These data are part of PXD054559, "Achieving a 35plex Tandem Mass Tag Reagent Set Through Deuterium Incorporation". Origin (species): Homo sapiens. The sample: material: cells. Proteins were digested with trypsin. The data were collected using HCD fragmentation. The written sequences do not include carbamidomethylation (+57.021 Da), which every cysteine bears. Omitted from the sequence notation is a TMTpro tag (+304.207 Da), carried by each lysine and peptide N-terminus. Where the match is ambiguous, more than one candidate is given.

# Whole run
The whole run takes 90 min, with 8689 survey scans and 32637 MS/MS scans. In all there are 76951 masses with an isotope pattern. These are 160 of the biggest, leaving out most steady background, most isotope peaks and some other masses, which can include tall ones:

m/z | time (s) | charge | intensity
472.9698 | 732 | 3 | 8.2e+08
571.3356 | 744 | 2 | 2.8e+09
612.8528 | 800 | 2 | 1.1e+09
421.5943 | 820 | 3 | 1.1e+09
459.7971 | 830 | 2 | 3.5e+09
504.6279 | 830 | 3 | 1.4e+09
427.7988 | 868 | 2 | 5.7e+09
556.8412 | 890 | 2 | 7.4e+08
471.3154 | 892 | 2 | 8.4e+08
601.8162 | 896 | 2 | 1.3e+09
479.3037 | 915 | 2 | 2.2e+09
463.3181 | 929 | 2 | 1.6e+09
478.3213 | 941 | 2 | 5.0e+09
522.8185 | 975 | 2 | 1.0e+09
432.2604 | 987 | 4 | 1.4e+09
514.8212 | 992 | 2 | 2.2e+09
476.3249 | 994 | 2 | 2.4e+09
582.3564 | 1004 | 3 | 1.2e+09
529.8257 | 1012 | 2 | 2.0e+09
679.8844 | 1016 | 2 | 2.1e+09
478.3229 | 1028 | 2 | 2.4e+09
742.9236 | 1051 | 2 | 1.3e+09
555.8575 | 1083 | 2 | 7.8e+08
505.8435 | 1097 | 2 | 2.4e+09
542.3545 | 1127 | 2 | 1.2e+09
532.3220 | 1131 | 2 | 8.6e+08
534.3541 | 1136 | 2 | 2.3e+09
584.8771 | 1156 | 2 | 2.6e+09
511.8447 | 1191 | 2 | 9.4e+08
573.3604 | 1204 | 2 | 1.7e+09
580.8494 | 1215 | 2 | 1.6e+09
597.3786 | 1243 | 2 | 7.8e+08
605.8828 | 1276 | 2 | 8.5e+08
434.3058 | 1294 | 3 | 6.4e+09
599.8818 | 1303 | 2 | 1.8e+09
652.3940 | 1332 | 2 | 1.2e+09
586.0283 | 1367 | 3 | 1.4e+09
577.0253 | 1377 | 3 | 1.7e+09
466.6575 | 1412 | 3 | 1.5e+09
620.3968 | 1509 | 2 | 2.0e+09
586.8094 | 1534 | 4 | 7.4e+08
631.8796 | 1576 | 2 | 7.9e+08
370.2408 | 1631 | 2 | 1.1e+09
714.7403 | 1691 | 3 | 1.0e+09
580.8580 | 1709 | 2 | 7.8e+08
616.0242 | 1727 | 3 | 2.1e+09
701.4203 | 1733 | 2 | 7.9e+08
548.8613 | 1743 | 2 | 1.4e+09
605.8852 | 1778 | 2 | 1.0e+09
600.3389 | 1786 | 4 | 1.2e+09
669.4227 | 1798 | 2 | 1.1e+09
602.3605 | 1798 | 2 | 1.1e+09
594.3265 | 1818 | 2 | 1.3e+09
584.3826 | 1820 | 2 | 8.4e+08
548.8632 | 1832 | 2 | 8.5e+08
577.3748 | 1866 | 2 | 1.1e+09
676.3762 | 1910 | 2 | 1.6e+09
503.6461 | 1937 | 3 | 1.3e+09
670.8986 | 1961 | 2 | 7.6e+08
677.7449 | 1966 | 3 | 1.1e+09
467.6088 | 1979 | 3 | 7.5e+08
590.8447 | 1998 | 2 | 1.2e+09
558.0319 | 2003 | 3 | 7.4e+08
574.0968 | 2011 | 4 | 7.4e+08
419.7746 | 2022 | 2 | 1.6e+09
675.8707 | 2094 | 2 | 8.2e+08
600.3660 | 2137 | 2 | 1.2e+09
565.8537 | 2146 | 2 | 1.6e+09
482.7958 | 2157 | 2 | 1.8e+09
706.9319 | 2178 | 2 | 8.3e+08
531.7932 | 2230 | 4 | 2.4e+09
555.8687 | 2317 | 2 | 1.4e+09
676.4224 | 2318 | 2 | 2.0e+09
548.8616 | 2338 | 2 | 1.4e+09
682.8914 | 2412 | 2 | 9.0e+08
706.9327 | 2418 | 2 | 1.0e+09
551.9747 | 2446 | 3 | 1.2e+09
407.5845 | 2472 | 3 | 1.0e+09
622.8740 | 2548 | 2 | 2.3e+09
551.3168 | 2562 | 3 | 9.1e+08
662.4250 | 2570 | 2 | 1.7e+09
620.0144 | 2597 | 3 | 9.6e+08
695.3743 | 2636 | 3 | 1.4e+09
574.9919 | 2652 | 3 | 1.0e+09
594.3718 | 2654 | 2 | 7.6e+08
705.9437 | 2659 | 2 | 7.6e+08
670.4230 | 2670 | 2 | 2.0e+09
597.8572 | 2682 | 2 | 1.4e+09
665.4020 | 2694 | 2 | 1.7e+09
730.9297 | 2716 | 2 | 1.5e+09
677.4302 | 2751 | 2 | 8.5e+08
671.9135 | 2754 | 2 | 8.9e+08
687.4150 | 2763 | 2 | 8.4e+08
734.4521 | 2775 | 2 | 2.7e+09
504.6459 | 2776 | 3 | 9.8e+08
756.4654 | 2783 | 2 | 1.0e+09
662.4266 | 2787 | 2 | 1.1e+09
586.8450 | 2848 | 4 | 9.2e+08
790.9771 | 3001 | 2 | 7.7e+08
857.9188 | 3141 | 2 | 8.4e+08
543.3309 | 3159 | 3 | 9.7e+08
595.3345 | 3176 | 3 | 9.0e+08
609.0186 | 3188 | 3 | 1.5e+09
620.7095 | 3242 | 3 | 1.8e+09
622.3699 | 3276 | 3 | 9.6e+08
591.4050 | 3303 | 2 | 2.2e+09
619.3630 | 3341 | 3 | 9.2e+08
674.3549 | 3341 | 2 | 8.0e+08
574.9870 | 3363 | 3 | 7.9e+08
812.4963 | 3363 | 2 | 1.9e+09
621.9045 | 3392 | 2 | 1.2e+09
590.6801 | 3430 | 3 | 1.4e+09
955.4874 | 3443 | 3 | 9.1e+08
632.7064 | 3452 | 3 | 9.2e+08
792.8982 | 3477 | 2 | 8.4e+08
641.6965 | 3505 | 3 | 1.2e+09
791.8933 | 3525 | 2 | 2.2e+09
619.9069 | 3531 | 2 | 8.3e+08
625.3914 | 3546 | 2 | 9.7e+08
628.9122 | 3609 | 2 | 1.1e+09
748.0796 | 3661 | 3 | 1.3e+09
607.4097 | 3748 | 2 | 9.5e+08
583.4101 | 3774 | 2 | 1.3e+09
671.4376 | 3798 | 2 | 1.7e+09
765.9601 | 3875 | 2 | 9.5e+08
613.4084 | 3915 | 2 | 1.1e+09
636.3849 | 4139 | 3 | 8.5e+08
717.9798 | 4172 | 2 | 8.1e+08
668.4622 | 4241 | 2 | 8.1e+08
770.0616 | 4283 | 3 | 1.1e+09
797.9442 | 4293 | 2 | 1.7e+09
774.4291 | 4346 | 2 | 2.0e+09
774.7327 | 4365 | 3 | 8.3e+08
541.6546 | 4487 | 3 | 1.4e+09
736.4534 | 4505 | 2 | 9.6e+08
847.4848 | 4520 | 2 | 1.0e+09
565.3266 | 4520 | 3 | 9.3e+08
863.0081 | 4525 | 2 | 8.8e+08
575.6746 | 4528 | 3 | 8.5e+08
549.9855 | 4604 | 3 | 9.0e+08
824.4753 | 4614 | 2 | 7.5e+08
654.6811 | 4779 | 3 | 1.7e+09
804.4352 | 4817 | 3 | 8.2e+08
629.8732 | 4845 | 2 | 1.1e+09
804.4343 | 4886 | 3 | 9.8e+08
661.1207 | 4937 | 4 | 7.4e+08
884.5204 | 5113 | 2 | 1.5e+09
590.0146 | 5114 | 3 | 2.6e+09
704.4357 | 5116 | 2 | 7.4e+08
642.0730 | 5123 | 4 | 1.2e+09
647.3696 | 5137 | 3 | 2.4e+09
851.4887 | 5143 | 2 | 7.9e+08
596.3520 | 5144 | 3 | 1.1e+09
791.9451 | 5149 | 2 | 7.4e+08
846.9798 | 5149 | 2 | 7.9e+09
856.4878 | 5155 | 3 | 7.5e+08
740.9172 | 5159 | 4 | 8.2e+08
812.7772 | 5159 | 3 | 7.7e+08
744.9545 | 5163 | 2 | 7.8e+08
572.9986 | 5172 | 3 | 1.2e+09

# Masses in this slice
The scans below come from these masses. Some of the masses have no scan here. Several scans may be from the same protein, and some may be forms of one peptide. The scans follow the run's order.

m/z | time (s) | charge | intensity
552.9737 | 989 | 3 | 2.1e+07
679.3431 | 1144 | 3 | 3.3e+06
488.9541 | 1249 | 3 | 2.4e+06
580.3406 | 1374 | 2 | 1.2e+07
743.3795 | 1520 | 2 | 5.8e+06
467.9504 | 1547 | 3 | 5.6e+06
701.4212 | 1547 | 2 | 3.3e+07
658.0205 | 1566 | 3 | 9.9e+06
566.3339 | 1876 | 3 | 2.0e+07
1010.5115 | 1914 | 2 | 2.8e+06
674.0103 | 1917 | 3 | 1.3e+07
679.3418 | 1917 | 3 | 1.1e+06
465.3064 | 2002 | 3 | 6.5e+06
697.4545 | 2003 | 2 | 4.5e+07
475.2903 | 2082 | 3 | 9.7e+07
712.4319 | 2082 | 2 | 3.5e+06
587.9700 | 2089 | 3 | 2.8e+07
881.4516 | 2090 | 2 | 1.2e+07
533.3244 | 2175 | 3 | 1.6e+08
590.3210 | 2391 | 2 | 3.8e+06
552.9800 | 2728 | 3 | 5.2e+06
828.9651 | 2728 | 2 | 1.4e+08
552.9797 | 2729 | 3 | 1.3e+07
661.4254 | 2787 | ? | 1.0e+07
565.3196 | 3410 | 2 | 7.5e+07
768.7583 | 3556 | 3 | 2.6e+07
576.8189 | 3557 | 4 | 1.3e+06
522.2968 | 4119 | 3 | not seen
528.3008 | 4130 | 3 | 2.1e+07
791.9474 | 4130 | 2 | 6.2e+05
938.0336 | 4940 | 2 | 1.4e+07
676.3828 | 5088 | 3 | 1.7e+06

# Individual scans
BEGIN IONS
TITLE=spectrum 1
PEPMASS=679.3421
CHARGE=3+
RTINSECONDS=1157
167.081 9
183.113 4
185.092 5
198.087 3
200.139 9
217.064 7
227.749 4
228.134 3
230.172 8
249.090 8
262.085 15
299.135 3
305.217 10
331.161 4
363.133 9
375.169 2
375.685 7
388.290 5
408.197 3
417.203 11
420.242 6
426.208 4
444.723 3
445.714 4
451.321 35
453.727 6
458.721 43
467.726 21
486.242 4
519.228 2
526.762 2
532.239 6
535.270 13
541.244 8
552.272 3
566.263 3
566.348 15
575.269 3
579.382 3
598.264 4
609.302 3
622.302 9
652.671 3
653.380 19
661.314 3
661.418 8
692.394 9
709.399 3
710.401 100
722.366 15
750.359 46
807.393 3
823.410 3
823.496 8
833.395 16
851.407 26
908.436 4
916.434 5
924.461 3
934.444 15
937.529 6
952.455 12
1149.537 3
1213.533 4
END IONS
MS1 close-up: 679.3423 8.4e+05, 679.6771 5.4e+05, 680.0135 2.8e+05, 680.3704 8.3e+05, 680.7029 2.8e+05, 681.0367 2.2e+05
First choice: DDSGATTM(+15.99)NIGSDK
Estimated confidence: 0.99
From: Coiled-coil domain-containing protein 43 (CCDC43, Q96MW1)
Labelled peaks:
m/z 710.40: y4
m/z 750.36: b5
m/z 451.32: y1
m/z 851.41: b6
m/z 653.38: y3
m/z 833.40: b6-H2O
m/z 262.09: int M(+15.99)N
m/z 566.35: y2
m/z 722.37: a5
m/z 934.44: b7-H2O
m/z 535.27: b2
m/z 952.46: b7
m/z 305.22: tag ion
m/z 692.39: y4-H2O
m/z 622.30: b3
m/z 200.14: int NI-CO
m/z 363.13: int TM(+15.99)N
m/z 249.09: int TM(+15.99)
m/z 420.24: b1
m/z 937.53: y6
m/z 331.16: int GATT
m/z 1213.53: b9
m/z 228.13: int NI
m/z 924.46: a7
m/z 823.41: a6
m/z 661.31: b4-H2O
m/z 1149.54: b9-CH4SO
m/z 375.17: int M(+15.99)NI

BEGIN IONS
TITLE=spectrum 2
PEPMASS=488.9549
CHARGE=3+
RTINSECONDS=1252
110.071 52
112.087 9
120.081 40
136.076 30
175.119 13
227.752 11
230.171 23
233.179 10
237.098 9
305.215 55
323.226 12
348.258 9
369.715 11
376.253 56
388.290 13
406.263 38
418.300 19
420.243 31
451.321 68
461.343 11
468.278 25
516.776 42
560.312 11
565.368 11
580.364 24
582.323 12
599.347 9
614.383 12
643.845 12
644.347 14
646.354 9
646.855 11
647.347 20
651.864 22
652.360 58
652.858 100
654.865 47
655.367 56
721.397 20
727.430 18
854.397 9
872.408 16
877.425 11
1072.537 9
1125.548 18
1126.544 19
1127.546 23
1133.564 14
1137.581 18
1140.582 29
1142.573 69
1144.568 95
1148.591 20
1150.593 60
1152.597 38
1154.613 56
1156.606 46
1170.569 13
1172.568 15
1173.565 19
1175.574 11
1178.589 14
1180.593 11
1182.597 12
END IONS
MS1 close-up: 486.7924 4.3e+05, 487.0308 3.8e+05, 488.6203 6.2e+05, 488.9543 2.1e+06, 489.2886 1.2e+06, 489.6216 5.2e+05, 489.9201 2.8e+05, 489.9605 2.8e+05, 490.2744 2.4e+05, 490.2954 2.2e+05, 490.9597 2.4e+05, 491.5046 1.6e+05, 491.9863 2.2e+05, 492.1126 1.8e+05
First choice: unknown

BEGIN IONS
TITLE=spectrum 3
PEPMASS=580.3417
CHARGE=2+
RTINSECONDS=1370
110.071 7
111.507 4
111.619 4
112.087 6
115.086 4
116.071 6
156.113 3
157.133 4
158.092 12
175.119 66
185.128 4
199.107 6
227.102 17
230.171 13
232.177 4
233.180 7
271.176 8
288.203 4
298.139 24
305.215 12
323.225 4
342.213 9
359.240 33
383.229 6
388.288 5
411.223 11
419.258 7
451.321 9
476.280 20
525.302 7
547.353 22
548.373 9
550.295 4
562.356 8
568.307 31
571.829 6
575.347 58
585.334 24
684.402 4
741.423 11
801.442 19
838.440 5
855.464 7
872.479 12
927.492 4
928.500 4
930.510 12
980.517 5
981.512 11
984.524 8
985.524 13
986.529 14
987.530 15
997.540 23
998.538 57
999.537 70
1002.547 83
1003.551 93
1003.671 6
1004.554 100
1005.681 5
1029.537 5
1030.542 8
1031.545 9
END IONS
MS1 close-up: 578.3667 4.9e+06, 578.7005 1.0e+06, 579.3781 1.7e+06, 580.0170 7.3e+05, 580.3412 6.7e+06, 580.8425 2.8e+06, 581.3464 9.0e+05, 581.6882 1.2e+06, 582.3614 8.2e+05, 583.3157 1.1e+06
First choice: NGVPEALR
Estimated confidence: 0.99
From: Rab GTPase-activating protein 1 (RABGAP1, Q9Y3P9)
Labelled peaks:
m/z 175.12: y1
m/z 575.35: b3
m/z 359.24: y3
m/z 568.31: y5-NH3
m/z 298.14: int PEA
m/z 585.33: y5
m/z 547.35: a3
m/z 476.28: b2
m/z 801.44: b5
m/z 158.09: y1-NH3
m/z 872.48: b6
m/z 305.22: tag ion
m/z 411.22: int PEAL
m/z 741.42: y7
m/z 342.21: y3-NH3
m/z 271.18: y2-NH3
m/z 419.26: b1
m/z 112.09: Imm-R-NH3
m/z 571.83: parent-NH3^2+
m/z 288.20: y2
m/z 684.40: y6

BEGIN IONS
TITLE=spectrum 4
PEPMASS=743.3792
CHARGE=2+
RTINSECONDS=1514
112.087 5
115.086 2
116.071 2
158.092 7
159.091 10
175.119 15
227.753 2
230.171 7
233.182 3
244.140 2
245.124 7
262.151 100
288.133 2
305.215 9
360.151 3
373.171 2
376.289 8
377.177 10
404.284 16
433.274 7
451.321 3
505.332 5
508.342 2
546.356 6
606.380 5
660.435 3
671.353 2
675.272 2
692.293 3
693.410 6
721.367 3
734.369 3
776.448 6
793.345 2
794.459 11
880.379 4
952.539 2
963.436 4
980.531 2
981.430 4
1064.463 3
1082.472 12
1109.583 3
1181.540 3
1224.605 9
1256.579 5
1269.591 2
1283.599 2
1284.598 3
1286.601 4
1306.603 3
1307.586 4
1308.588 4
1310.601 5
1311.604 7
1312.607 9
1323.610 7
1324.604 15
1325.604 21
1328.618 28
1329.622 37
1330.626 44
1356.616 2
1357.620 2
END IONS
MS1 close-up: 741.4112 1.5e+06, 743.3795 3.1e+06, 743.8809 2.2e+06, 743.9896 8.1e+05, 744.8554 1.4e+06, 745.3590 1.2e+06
First choice: VTTSTWEDSR
Estimated confidence: 0.99
From: Zinc finger protein 106 (ZNF106, Q9H2Y7)
Labelled peaks:
m/z 262.15: y2
m/z 404.28: b1
m/z 175.12: y1
m/z 1082.47: y9
m/z 794.46: b5
m/z 159.09: Imm-W
m/z 377.18: y3
m/z 305.22: tag ion
m/z 1224.61: b8
m/z 376.29: a1
m/z 245.12: y2-NH3
m/z 158.09: y1-NH3
m/z 693.41: b4
m/z 776.45: b5-H2O
m/z 505.33: b2
m/z 606.38: b3
m/z 112.09: Imm-R-NH3
m/z 981.43: y8
m/z 880.38: y7
m/z 692.29: y5
m/z 734.37: parent-H2O^2+
m/z 1109.58: b7
m/z 1064.46: y9-H2O
m/z 360.15: y3-NH3
m/z 288.13: int TW
m/z 980.53: b6
m/z 952.54: a6
m/z 675.27: y5-NH3
m/z 244.14: y2-H2O
m/z 793.35: y6

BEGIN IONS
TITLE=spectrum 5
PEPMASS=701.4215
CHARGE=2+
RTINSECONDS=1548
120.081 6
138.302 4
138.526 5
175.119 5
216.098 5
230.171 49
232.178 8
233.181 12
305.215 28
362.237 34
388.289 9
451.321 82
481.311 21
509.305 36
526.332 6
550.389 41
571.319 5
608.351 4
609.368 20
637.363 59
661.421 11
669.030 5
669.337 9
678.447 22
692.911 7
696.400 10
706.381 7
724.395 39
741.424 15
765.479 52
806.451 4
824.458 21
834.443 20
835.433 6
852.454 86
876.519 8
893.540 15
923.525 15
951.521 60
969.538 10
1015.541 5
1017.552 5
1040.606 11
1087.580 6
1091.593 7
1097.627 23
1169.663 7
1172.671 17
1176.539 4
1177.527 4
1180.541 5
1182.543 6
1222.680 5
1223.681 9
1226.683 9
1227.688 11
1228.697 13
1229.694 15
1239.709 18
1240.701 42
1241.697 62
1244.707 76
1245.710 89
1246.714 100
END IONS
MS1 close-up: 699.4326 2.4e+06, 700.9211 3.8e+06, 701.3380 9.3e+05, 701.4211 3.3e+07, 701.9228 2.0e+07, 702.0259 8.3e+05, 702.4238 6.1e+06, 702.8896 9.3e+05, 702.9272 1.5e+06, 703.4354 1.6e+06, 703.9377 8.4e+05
First choice: GFQSQVK
Estimated confidence: 0.99
From: Ribosomal RNA-processing protein 8 (RRP8, O43159)
Labelled peaks:
m/z 852.45: b5
m/z 451.32: y1
m/z 951.52: b6
m/z 637.36: b3
m/z 765.48: y4
m/z 550.39: y2
m/z 724.40: b4
m/z 509.31: b2
m/z 362.24: b1
m/z 305.22: tag ion
m/z 678.45: y3
m/z 824.46: a5
m/z 481.31: a2
m/z 609.37: a3
m/z 834.44: b5-H2O
m/z 893.54: y5
m/z 923.53: a6
m/z 1040.61: y6
m/z 661.42: y3-NH3
m/z 696.40: a4
m/z 876.52: y5-NH3
m/z 706.38: b4-H2O
m/z 692.91: parent-NH3^2+
m/z 835.43: b5-NH3
m/z 120.08: Imm-F
m/z 216.10: int QS

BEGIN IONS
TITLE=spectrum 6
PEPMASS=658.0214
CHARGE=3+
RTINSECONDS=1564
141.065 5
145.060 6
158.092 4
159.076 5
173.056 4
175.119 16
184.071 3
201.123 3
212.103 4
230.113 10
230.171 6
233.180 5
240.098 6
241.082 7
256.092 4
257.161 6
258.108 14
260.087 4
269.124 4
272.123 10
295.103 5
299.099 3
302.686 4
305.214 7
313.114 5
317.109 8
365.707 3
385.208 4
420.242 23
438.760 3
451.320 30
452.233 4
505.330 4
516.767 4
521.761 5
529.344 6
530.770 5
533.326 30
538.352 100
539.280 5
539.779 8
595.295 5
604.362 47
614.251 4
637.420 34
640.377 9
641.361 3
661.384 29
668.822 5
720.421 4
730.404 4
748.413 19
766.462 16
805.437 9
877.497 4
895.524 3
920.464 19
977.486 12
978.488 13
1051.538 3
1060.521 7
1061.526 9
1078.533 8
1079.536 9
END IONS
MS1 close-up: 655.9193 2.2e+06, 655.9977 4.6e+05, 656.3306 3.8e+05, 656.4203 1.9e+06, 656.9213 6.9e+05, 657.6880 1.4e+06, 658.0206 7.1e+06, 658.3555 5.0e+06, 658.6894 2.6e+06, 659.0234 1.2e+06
First choice: DIAGSGDGTQEVSK
Estimated confidence: 0.99
From: SAFB-like transcription modulator (SLTM, Q9NWH9)
Labelled peaks:
m/z 538.35: y2
m/z 604.36: b3
m/z 637.42: y3
m/z 533.33: b2
m/z 451.32: y1
m/z 661.38: b4
m/z 420.24: b1
m/z 920.46: b7
m/z 748.41: b5
m/z 766.46: y4
m/z 258.11: int QE
m/z 978.49: b8 isotope
m/z 977.49: b8
m/z 230.11: int TQ
m/z 1061.53: b9-H2O isotope
m/z 1079.54: b9 isotope
m/z 805.44: b6
m/z 317.11: int GSGD
m/z 1078.53: b9
m/z 1060.52: b9-H2O
m/z 305.21: tag ion
m/z 145.06: int GS
m/z 240.10: int QE-H2O
m/z 159.08: int GT
m/z 141.07: int GT-H2O
m/z 877.50: y5-NH3
m/z 260.09: int SGD
m/z 730.40: b5-H2O
m/z 720.42: a5
m/z 505.33: a2
m/z 173.06: int GD
m/z 212.10: int TQ-H2O
m/z 438.76: y5-H2O^2+

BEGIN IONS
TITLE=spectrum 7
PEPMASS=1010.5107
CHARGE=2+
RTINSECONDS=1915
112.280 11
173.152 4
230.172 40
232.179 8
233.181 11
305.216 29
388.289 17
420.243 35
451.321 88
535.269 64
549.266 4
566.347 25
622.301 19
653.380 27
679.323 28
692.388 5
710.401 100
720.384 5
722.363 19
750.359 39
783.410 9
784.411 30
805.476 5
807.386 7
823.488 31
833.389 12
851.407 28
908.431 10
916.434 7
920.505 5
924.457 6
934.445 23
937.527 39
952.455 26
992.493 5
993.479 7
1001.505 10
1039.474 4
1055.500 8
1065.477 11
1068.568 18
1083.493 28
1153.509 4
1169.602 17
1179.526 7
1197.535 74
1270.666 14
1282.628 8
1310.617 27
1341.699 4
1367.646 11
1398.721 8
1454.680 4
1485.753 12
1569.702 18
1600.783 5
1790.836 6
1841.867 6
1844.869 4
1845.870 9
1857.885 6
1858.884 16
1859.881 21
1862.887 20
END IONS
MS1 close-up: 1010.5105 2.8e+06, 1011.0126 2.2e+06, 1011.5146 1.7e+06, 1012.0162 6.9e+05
Against scan 1, the neutral mass is about 16.00 Da lighter. The peaks in common include scan 1's b5, b6, b7, y1, y2, y3, y4 and y6. Shifted by that mass: scan 1's b9 to 1197.54.
First choice: DDSGATTMNIGSDK
Estimated confidence: 0.99
From: Coiled-coil domain-containing protein 43 (CCDC43, Q96MW1)
Labelled peaks:
m/z 710.40: y4
m/z 451.32: y1
m/z 1197.54: b9
m/z 535.27: b2
m/z 750.36: b5
m/z 937.53: y6
m/z 420.24: b1
m/z 823.49: y5
m/z 305.22: tag ion
m/z 1083.49: b8
m/z 851.41: b6
m/z 679.32: b4
m/z 653.38: y3
m/z 1310.62: b10
m/z 952.46: b7
m/z 566.35: y2
m/z 934.45: b7-H2O
m/z 722.36: a5
m/z 622.30: b3
m/z 1068.57: y7
m/z 1569.70: b13
m/z 1270.67: y9
m/z 1485.75: y12
m/z 833.39: b6-H2O
m/z 1065.48: b8-H2O
m/z 1367.65: b11
m/z 1001.51: parent-H2O^2+
m/z 1398.72: y11
m/z 1055.50: a8
m/z 1282.63: a10
m/z 1179.53: b9-H2O
m/z 924.46: a7
m/z 1600.78: y13
m/z 805.48: y5-H2O
m/z 920.51: y6-NH3
m/z 692.39: y4-H2O
m/z 1341.70: y10
m/z 1454.68: b12

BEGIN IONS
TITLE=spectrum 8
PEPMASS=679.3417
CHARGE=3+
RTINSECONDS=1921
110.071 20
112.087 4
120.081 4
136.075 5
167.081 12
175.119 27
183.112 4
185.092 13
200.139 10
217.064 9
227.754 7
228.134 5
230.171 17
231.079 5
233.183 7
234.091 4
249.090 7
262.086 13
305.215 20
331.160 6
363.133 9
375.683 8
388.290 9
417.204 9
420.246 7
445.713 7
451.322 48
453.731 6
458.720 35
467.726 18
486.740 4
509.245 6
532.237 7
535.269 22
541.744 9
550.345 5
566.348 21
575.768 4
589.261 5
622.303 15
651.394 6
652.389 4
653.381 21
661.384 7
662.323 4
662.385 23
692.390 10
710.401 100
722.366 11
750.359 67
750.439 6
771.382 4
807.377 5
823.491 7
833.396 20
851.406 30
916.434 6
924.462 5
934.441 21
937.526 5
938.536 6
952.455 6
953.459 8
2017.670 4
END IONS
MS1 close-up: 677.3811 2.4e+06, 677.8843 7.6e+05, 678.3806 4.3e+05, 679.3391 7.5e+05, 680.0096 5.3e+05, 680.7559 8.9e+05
The same precursor as scan 1, but 13 min later. Recurring here: that scan's b5, b6, b7, y1, y2, y3, y4 and y6.
First choice: DDSGATTM(+15.99)NIGSDK
Estimated confidence: 0.99
From: Coiled-coil domain-containing protein 43 (CCDC43, Q96MW1)
Labelled peaks:
m/z 710.40: y4
m/z 750.36: b5
m/z 451.32: y1
m/z 851.41: b6
m/z 535.27: b2
m/z 653.38: y3
m/z 566.35: y2
m/z 934.44: b7-H2O
m/z 833.40: b6-H2O
m/z 305.22: tag ion
m/z 622.30: b3
m/z 262.09: int M(+15.99)N
m/z 722.37: a5
m/z 200.14: int NI-CO
m/z 692.39: y4-H2O
m/z 363.13: int TM(+15.99)N
m/z 249.09: int TM(+15.99)
m/z 823.49: y5
m/z 420.25: b1
m/z 331.16: int GATT
m/z 952.46: b7
m/z 231.08: int TM(+15.99)-H2O
m/z 924.46: a7
m/z 937.53: y6
m/z 228.13: int NI
m/z 234.09: int M(+15.99)N-CO

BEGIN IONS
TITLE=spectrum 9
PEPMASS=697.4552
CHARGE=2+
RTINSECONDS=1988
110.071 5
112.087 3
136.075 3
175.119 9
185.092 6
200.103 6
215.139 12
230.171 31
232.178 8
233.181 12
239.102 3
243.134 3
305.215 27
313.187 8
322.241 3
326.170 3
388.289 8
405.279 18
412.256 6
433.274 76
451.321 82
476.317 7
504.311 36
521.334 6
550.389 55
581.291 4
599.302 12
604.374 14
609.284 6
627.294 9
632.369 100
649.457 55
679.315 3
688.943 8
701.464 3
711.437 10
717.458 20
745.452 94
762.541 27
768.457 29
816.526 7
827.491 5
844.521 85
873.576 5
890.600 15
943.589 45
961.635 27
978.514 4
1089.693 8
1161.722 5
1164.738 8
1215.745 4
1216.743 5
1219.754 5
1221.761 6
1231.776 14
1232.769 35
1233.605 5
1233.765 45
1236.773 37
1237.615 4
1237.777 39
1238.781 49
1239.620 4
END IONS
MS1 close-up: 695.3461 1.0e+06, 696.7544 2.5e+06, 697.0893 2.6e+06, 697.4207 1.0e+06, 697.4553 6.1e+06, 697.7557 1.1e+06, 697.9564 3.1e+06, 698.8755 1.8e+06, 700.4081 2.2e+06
First choice: QAQIVVK
Estimated confidence: 0.99
From: Coiled-coil domain-containing protein 43 (CCDC43, Q96MW1)
Labelled peaks:
m/z 632.37: b3
m/z 745.45: b4
m/z 844.52: b5
m/z 451.32: y1
m/z 433.27: b1
m/z 649.46: y3
m/z 550.39: y2
m/z 943.59: b6
m/z 504.31: b2
m/z 961.64: y6
m/z 305.22: tag ion
m/z 762.54: y4
m/z 717.46: a4
m/z 405.28: a1
m/z 890.60: y5
m/z 604.37: a3
m/z 313.19: int AQI
m/z 688.94: parent-NH3^2+
m/z 476.32: a2
m/z 816.53: a5
m/z 200.10: int AQ
m/z 412.26: int AQIV
m/z 873.58: y5-NH3
m/z 827.49: b5-NH3

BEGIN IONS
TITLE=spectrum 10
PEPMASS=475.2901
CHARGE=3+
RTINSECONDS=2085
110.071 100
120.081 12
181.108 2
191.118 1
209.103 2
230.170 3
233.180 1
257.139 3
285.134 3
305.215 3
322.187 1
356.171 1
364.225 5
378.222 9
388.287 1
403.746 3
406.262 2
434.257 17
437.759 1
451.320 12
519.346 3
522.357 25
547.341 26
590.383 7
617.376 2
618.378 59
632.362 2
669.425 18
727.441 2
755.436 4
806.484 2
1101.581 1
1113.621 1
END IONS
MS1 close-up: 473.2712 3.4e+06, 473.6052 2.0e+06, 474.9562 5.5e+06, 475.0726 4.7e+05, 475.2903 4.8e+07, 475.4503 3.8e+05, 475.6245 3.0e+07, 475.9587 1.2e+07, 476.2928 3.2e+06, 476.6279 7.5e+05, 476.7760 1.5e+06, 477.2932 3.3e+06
First choice: ELAHFAK
Estimated confidence: 0.99
From: Ribosomal biogenesis factor (RBIS, Q8N0T1)
Labelled peaks:
m/z 110.07: Imm-H
m/z 618.38: b3
m/z 547.34: b2
m/z 522.36: y2
m/z 669.43: y3
m/z 434.26: b1
m/z 120.08: Imm-F
m/z 451.32: y1
m/z 378.22: b4^2+
m/z 590.38: a3
m/z 755.44: b4
m/z 519.35: a2
m/z 257.14: int HF-CO
m/z 285.13: int HF
m/z 305.22: tag ion
m/z 403.75: y4^2+
m/z 727.44: a4
m/z 806.48: y4
m/z 209.10: int AH
m/z 406.26: a1
m/z 181.11: int AH-CO
m/z 356.17: int AHF
m/z 322.19: int LAH

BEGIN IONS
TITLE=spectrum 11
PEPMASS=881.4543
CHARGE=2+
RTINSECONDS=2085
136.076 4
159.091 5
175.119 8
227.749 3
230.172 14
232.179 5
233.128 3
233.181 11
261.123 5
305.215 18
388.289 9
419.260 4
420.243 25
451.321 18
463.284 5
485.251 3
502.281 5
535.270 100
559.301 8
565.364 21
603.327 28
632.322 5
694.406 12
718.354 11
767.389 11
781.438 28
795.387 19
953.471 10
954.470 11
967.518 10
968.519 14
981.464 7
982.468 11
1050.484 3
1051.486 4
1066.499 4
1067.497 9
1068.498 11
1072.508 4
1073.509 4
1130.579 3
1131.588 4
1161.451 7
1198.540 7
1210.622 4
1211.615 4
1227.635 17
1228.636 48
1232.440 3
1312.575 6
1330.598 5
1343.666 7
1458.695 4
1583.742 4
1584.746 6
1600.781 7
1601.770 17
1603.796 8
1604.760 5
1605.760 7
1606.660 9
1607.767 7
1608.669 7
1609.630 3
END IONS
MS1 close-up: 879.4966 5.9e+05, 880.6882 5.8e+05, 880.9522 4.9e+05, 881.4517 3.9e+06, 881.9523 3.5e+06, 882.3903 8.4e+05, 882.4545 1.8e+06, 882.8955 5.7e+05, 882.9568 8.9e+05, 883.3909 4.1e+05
First choice: DDPYWSENK
Estimated confidence: 0.99
From: SAFB-like transcription modulator (SLTM, Q9NWH9)
Labelled peaks:
m/z 535.27: b2
m/z 781.44: y4
m/z 420.24: b1
m/z 565.36: y2
m/z 795.39: b4
m/z 451.32: y1
m/z 305.22: tag ion
m/z 1227.64: y7
m/z 694.41: y3
m/z 954.47: a5 isotope
m/z 1068.50: b6
m/z 767.39: a4
m/z 967.52: y5
m/z 953.47: a5
m/z 981.46: b5
m/z 261.12: int PY
m/z 159.09: Imm-W
m/z 632.32: b3
m/z 136.08: Imm-Y
m/z 1131.59: y6 isotope
m/z 1051.49: b6-H2O isotope
m/z 1050.48: b6-H2O
m/z 1130.58: y6
m/z 233.13: int PY-CO

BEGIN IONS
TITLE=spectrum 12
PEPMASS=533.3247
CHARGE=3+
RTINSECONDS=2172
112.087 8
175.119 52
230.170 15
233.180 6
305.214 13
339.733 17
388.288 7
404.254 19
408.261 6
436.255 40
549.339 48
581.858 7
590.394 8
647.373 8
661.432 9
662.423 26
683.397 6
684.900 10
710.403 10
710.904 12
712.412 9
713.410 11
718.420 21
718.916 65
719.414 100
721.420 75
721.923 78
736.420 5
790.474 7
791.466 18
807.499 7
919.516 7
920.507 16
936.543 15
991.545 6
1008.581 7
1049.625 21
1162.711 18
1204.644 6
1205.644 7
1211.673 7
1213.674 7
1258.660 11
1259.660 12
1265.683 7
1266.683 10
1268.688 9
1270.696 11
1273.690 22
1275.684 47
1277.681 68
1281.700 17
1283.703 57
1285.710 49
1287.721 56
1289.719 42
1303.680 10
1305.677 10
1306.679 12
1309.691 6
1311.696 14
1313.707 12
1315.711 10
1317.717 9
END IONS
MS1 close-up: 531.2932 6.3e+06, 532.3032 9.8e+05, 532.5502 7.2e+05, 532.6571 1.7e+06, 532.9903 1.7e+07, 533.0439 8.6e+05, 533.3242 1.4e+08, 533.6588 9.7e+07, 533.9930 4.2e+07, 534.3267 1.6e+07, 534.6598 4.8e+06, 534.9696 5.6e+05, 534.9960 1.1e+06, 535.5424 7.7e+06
First choice: MIIEEAKR
Estimated confidence: 0.50
Other possibilities: MLLEEAKR 0.50
From: T-complex protein 1 subunit epsilon (CCT5, P48643) (or a close relative)
Labelled peaks (top candidate):
m/z 175.12: y1
m/z 549.34: b2
m/z 436.26: b1
m/z 662.42: b3
m/z 1049.63: y6
m/z 404.25: y4^2+
m/z 1162.71: y7
m/z 791.47: b4
m/z 339.73: y3^2+
m/z 920.51: b5
m/z 936.54: y5
m/z 305.21: tag ion
m/z 661.43: y3-NH3
m/z 112.09: Imm-R-NH3
m/z 590.39: y2-NH3
m/z 919.52: y5-NH3
m/z 807.50: y4
m/z 581.86: y7^2+
m/z 790.47: y4-NH3
m/z 408.26: a1
m/z 991.55: b6

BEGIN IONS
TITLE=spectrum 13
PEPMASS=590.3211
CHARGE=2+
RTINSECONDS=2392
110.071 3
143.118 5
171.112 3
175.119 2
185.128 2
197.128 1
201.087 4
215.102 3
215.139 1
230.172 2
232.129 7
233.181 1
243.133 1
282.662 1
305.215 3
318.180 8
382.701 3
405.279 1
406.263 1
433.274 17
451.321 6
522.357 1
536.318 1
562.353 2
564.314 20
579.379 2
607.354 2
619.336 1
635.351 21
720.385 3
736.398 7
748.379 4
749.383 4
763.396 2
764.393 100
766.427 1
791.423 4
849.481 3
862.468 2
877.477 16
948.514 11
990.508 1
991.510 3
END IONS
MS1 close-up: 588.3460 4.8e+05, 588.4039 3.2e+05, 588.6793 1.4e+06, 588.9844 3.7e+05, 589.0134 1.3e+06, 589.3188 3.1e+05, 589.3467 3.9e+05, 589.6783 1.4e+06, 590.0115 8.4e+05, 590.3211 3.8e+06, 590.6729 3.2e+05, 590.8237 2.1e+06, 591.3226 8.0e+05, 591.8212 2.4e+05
First choice: QMAEIAVN
Estimated confidence: 0.99
From: T-complex protein 1 subunit epsilon (CCT5, P48643)
Labelled peaks:
m/z 764.39: b4
m/z 635.35: b3
m/z 564.31: b2
m/z 433.27: b1
m/z 877.48: b5
m/z 948.51: b6
m/z 736.40: a4
m/z 232.13: y2
m/z 143.12: int AV-CO
m/z 201.09: int AE
m/z 215.10: y2-NH3
m/z 305.22: tag ion
m/z 171.11: int AV
m/z 849.48: a5
m/z 607.35: a3
m/z 185.13: int IA
m/z 405.28: a1
m/z 215.14: int EI-CO
m/z 243.13: int EI
m/z 536.32: a2

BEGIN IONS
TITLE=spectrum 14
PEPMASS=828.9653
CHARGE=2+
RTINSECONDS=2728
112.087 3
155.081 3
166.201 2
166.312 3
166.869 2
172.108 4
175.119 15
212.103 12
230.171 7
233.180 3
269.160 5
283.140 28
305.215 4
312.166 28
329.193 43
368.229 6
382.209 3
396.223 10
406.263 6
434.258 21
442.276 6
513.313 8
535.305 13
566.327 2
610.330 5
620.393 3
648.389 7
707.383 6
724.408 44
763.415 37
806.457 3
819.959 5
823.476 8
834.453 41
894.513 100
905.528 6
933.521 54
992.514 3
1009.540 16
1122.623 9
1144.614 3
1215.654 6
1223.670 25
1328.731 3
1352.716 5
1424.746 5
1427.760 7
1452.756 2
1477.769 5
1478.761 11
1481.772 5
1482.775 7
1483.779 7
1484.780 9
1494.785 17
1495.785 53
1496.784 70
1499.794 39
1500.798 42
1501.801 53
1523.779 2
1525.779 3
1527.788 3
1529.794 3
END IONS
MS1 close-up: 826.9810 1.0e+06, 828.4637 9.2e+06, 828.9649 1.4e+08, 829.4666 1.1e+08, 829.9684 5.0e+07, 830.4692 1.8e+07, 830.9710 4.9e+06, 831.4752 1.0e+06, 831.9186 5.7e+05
First choice: ETIDAVPNAIPGR
Estimated confidence: 0.99
From: BUB3-interacting and GLEBS motif-containing protein ZNF207 (ZNF207, O43670)
Labelled peaks:
m/z 894.51: y9
m/z 933.52: b6
m/z 724.41: y7
m/z 329.19: y3
m/z 834.45: b5
m/z 763.42: b4
m/z 312.17: y3-NH3
m/z 283.14: int PNA
m/z 1223.67: y12
m/z 434.26: b1
m/z 1009.54: y10
m/z 175.12: y1
m/z 535.31: b2
m/z 212.10: int PN
m/z 396.22: int PNAI
m/z 1122.62: y11
m/z 823.48: y8
m/z 513.31: y5
m/z 648.39: b3
m/z 442.28: y4
m/z 406.26: a1
m/z 707.38: y7-NH3
m/z 905.53: a6
m/z 1215.65: b9
m/z 819.96: parent-H2O^2+
m/z 610.33: y6-NH3
m/z 305.22: tag ion
m/z 806.46: y8-NH3
m/z 1328.73: b10
m/z 620.39: a3
m/z 155.08: int PG
m/z 992.51: y10-NH3
m/z 112.09: Imm-R-NH3
m/z 1144.61: b8
m/z 382.21: int AVPN

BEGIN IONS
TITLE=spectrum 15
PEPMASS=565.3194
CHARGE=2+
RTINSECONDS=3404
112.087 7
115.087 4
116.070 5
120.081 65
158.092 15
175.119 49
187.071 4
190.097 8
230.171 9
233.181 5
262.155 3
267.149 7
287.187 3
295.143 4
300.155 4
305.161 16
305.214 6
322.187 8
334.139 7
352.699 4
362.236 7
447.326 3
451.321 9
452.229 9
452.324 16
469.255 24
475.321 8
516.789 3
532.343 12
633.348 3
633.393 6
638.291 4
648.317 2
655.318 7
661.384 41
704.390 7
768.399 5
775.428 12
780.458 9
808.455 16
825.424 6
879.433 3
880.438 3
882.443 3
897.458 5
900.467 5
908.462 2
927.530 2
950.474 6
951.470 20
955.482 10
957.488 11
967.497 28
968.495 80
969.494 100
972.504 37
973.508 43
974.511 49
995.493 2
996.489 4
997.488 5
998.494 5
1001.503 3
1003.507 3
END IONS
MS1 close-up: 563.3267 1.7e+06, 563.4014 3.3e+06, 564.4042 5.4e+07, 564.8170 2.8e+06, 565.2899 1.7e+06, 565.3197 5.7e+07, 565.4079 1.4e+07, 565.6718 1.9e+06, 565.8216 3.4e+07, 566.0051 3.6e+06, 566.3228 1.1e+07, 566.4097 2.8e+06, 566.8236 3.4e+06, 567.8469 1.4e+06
First choice: GIGEFFR
Estimated confidence: 0.99
From: PCNA-associated factor (PCLAF, Q15004)
Labelled peaks:
m/z 120.08: Imm-F
m/z 175.12: y1
m/z 661.38: b4
m/z 469.26: y3
m/z 305.16: y2-NH3
m/z 808.46: b5
m/z 158.09: y1-NH3
m/z 532.34: b3
m/z 780.46: a5
m/z 452.23: y3-NH3
m/z 475.32: b2
m/z 322.19: y2
m/z 112.09: Imm-R-NH3
m/z 334.14: int GEF
m/z 362.24: b1
m/z 655.32: y5
m/z 633.39: a4
m/z 305.21: tag ion
m/z 768.40: y6
m/z 638.29: y5-NH3
m/z 300.16: int IGE
m/z 447.33: a2

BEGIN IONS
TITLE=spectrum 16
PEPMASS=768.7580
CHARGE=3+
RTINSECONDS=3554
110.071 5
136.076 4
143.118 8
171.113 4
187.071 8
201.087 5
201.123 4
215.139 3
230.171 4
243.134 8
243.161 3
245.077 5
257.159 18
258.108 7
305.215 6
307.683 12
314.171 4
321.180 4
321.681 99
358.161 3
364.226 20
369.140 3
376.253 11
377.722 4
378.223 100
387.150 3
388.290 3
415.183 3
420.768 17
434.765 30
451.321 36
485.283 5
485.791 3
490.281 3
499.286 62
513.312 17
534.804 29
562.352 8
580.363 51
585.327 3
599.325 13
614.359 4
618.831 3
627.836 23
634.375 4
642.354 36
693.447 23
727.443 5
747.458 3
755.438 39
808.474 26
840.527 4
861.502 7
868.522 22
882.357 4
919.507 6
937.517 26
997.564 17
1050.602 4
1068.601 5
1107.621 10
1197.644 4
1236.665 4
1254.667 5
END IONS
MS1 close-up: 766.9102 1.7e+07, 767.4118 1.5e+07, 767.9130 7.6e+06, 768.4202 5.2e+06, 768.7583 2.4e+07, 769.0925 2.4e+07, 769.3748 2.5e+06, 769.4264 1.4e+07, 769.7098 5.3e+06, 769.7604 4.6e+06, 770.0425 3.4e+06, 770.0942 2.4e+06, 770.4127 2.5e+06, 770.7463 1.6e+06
First choice: AHELIEAEGIEDIEK
Estimated confidence: 0.99
From: SAFB-like transcription modulator (SLTM, Q9NWH9)
Labelled peaks:
m/z 378.22: b4^2+
m/z 321.68: b3^2+
m/z 499.29: b6^2+
m/z 580.36: y2
m/z 755.44: b4
m/z 642.35: b3
m/z 451.32: y1
m/z 434.77: b5^2+
m/z 534.80: b7^2+
m/z 937.52: y5
m/z 808.47: y4
m/z 693.45: y3
m/z 627.84: b9^2+
m/z 868.52: b5
m/z 257.16: b2^2+
m/z 513.31: b2
m/z 997.56: b6
m/z 599.33: b8^2+
m/z 376.25: b1
m/z 1107.62: y7
m/z 187.07: int EG
m/z 562.35: y2-H2O
m/z 243.13: int EL
m/z 143.12: int GI-CO
m/z 258.11: int AEG
m/z 919.51: y5-H2O
m/z 305.22: tag ion
m/z 1068.60: b7
m/z 201.09: int EA
m/z 727.44: a4
m/z 110.07: Imm-H
m/z 1254.67: b9
m/z 245.08: int ED
m/z 614.36: a3
m/z 1197.64: b8
m/z 840.53: a5
m/z 171.11: int GI
m/z 1050.60: y6
m/z 314.17: int IEA
m/z 1236.67: y8
m/z 618.83: y8^2+
m/z 215.14: int EL-CO
m/z 415.18: int GIED
m/z 490.28: b6-H2O^2+
m/z 358.16: int IED
m/z 387.15: int EAEG
Probably co-isolated: EVTLNLYDTAGQEDYDR [z=3] - b3 634.38, b4 747.46, b5 861.50, y7 882.36

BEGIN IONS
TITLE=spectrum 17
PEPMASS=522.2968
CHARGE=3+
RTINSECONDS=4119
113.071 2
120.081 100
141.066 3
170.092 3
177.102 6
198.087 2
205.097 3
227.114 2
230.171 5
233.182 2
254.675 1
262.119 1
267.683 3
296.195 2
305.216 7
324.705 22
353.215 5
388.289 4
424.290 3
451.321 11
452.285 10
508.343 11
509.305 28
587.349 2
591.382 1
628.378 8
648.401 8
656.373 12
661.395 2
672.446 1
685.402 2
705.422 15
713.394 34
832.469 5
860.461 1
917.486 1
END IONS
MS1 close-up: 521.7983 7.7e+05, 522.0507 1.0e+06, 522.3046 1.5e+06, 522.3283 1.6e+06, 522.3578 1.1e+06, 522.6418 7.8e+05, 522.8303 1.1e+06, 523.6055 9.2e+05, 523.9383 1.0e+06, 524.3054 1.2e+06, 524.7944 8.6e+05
First choice: FGFGFGGT(-18.01)GK
Estimated confidence: 0.90
From: ATP-dependent RNA helicase DDX1 (DDX1, Q92499)
Labelled peaks:
m/z 120.08: Imm-F
m/z 713.39: b4
m/z 509.31: b2
m/z 324.71: y4^2+
m/z 705.42: y5
m/z 656.37: b3
m/z 451.32: y1
m/z 508.34: y2
m/z 452.29: b1
m/z 628.38: a3
m/z 648.40: y4
m/z 305.22: tag ion
m/z 177.10: int GF-CO
m/z 832.47: a5
m/z 353.22: y5^2+
m/z 424.29: a1
m/z 205.10: int GF
m/z 141.07: int GT(-18.01)
m/z 296.20: y3^2+
m/z 685.40: a4
m/z 198.09: int GGT(-18.01)
m/z 113.07: int GT(-18.01)-CO
m/z 860.46: b5
m/z 917.49: b6
m/z 254.68: y2^2+
m/z 591.38: y3
m/z 262.12: int GFG

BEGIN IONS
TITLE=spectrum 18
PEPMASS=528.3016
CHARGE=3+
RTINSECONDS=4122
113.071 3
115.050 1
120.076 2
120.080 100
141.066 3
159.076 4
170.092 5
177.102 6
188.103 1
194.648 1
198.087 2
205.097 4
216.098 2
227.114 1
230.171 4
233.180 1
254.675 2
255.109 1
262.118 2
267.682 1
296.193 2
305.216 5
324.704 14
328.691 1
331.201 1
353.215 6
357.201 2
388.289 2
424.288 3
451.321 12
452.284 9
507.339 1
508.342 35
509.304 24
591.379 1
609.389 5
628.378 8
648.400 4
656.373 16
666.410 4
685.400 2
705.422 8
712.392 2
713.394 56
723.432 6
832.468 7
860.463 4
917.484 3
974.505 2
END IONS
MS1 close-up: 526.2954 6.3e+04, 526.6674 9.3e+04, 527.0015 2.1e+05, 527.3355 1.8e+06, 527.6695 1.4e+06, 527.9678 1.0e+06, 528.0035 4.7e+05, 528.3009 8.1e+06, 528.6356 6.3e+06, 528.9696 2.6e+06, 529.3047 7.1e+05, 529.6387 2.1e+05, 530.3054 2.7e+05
Against scan 17, the neutral mass is about 18.01 Da heavier. The peaks in common include scan 17's b2, b3, b4, b5, b6, y1, y2 and y2^2+. Moved by the same mass: scan 17's y3 to 609.39, y4 to 666.41, y5 to 723.43.
First choice: FGFGFGGTGK
Estimated confidence: 0.99
From: ATP-dependent RNA helicase DDX1 (DDX1, Q92499)
Labelled peaks:
m/z 120.08: Imm-F
m/z 713.39: b4
m/z 508.34: y2
m/z 509.30: b2
m/z 656.37: b3
m/z 324.70: y4-H2O^2+
m/z 451.32: y1
m/z 452.28: b1
m/z 705.42: y5-H2O
m/z 628.38: a3
m/z 832.47: a5
m/z 177.10: int GF-CO
m/z 723.43: y5
m/z 353.22: y5-H2O^2+
m/z 305.22: tag ion
m/z 609.39: y3
m/z 860.46: b5
m/z 205.10: int GF
m/z 648.40: y4-H2O
m/z 666.41: y4
m/z 159.08: int GT
m/z 424.29: a1
m/z 141.07: int GT-H2O
m/z 917.48: b6
m/z 296.19: y3-H2O^2+
m/z 974.51: b7
m/z 198.09: int GGT-H2O
m/z 262.12: int GFG
m/z 216.10: int GGT
m/z 685.40: a4
m/z 254.68: y2^2+
m/z 115.05: int GG
m/z 591.38: y3-H2O

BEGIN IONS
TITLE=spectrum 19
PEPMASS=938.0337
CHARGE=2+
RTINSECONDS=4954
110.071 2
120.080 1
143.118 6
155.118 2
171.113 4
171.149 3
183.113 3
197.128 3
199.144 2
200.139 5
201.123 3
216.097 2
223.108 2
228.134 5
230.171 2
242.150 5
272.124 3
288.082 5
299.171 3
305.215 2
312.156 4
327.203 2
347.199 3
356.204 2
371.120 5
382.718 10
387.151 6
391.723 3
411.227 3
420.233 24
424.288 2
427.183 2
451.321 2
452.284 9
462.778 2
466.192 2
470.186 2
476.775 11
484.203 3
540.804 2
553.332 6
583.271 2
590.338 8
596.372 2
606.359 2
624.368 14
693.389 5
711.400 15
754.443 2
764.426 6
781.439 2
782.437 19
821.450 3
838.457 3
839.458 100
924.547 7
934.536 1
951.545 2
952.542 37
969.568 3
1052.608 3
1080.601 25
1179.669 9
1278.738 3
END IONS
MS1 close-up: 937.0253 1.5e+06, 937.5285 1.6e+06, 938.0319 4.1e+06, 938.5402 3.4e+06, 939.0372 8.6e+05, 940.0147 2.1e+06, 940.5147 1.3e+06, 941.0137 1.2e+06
First choice: unknown

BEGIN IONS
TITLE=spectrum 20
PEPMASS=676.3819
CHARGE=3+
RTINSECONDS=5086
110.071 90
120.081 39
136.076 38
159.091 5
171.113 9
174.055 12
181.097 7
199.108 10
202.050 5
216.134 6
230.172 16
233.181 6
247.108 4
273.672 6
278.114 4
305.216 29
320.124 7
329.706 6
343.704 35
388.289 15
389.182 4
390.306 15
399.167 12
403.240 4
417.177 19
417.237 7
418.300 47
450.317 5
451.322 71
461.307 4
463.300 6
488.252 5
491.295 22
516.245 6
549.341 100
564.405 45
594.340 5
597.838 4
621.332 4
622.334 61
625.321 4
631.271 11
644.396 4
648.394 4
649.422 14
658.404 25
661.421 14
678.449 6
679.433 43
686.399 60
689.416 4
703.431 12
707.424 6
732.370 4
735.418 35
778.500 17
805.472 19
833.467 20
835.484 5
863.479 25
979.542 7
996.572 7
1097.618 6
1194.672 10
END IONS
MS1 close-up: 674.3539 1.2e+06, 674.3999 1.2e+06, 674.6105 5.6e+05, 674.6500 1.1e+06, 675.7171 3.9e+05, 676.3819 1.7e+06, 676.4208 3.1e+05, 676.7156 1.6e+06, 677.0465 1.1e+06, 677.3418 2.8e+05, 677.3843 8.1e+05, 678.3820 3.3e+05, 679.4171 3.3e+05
First choice: IMHFPTW(+31.99)VDLK
Estimated confidence: 0.90
From: ATP-dependent RNA helicase DDX1 (DDX1, Q92499)
Labelled peaks:
m/z 549.34: b2
m/z 110.07: Imm-H
m/z 451.32: y1
m/z 686.40: b3
m/z 418.30: b1
m/z 564.41: y2
m/z 679.43: y3
m/z 120.08: Imm-F
m/z 343.70: b3^2+
m/z 305.22: tag ion
m/z 658.40: a3
m/z 833.47: b4
m/z 805.47: a4
m/z 417.18: int PTW(+31.99)
m/z 778.50: y4
m/z 390.31: a1
m/z 661.42: y3-H2O
m/z 399.17: int PTW(+31.99)-H2O
m/z 631.27: int PTW(+31.99)VD
m/z 1194.67: y7
m/z 199.11: int PT
m/z 171.11: int PT-CO
m/z 996.57: y5
m/z 979.54: y5-NH3
m/z 320.12: int TW(+31.99)
m/z 417.24: b4^2+
m/z 181.10: int PT-H2O
m/z 1097.62: y6
m/z 516.25: int PTW(+31.99)V
m/z 159.09: Imm-W
m/z 625.32: b7^2+
m/z 597.84: y7^2+
m/z 732.37: b9^2+

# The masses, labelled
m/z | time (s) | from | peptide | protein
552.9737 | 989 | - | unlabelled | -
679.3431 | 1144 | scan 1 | DDSGATTM(+15.99)NIGSDK | CCDC43
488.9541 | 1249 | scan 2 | unlabelled | -
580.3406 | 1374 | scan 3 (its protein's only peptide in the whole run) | NGVPEALR | RABGAP1 (rests on one peptide)
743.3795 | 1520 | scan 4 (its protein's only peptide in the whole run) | VTTSTWEDSR | ZNF106 (rests on one peptide)
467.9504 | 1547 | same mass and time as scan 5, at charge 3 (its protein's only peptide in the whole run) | GFQSQVK | RRP8 (rests on one peptide)
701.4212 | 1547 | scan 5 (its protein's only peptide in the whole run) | GFQSQVK | RRP8 (rests on one peptide)
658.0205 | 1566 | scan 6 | DIAGSGDGTQEVSK | SLTM
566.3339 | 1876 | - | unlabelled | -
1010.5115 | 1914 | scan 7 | DDSGATTMNIGSDK | CCDC43
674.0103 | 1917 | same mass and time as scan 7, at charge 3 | DDSGATTMNIGSDK | CCDC43
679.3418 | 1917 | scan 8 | DDSGATTM(+15.99)NIGSDK | CCDC43
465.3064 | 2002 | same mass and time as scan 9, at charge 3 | QAQIVVK | CCDC43
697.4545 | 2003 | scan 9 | QAQIVVK | CCDC43
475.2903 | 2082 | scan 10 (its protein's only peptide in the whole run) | ELAHFAK | RBIS (rests on one peptide)
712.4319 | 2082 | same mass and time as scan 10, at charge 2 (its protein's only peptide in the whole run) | ELAHFAK | RBIS (rests on one peptide)
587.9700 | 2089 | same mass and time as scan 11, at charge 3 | DDPYWSENK | SLTM
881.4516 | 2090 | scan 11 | DDPYWSENK | SLTM
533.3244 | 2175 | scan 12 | MIIEEAKR (I or L uncertain) | CCT5 (or a close relative)
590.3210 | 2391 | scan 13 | QMAEIAVN | CCT5
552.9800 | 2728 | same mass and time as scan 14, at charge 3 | ETIDAVPNAIPGR | ZNF207
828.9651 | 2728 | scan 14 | ETIDAVPNAIPGR | ZNF207
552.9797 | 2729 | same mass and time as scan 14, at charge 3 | ETIDAVPNAIPGR | ZNF207
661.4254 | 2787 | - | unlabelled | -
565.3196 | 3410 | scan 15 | GIGEFFR | PCLAF
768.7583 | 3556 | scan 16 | AHELIEAEGIEDIEK | SLTM
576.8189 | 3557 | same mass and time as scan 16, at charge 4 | AHELIEAEGIEDIEK | SLTM
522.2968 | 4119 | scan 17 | FGFGFGGT(-18.01)GK | DDX1
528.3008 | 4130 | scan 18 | FGFGFGGTGK | DDX1
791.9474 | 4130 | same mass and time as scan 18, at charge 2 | FGFGFGGTGK | DDX1
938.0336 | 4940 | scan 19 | unlabelled | -
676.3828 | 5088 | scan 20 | IMHFPTW(+31.99)VDLK | DDX1

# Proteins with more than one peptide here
- Scans 1, 7, 8 and 9: 2 peptides of Coiled-coil domain-containing protein 43 (CCDC43, Q96MW1). These scans cover residues 110-116 and 149-162 of its 224 residues.
- Scans 6, 11 and 16: 3 peptides of SAFB-like transcription modulator (SLTM, Q9NWH9). These scans cover residues 151-165, 197-210 and 737-745 of its 1034 residues.
- Scans 12 and 13: 2 peptides of T-complex protein 1 subunit epsilon (CCT5, P48643). These scans cover residues 184-191 and 393-400 of its 541 residues. 1 of the peptides could also come from a close relative.
- Scans 17, 18 and 20: 2 peptides of ATP-dependent RNA helicase DDX1 (DDX1, Q92499). These scans cover residues 163-172 and 422-432 of its 740 residues.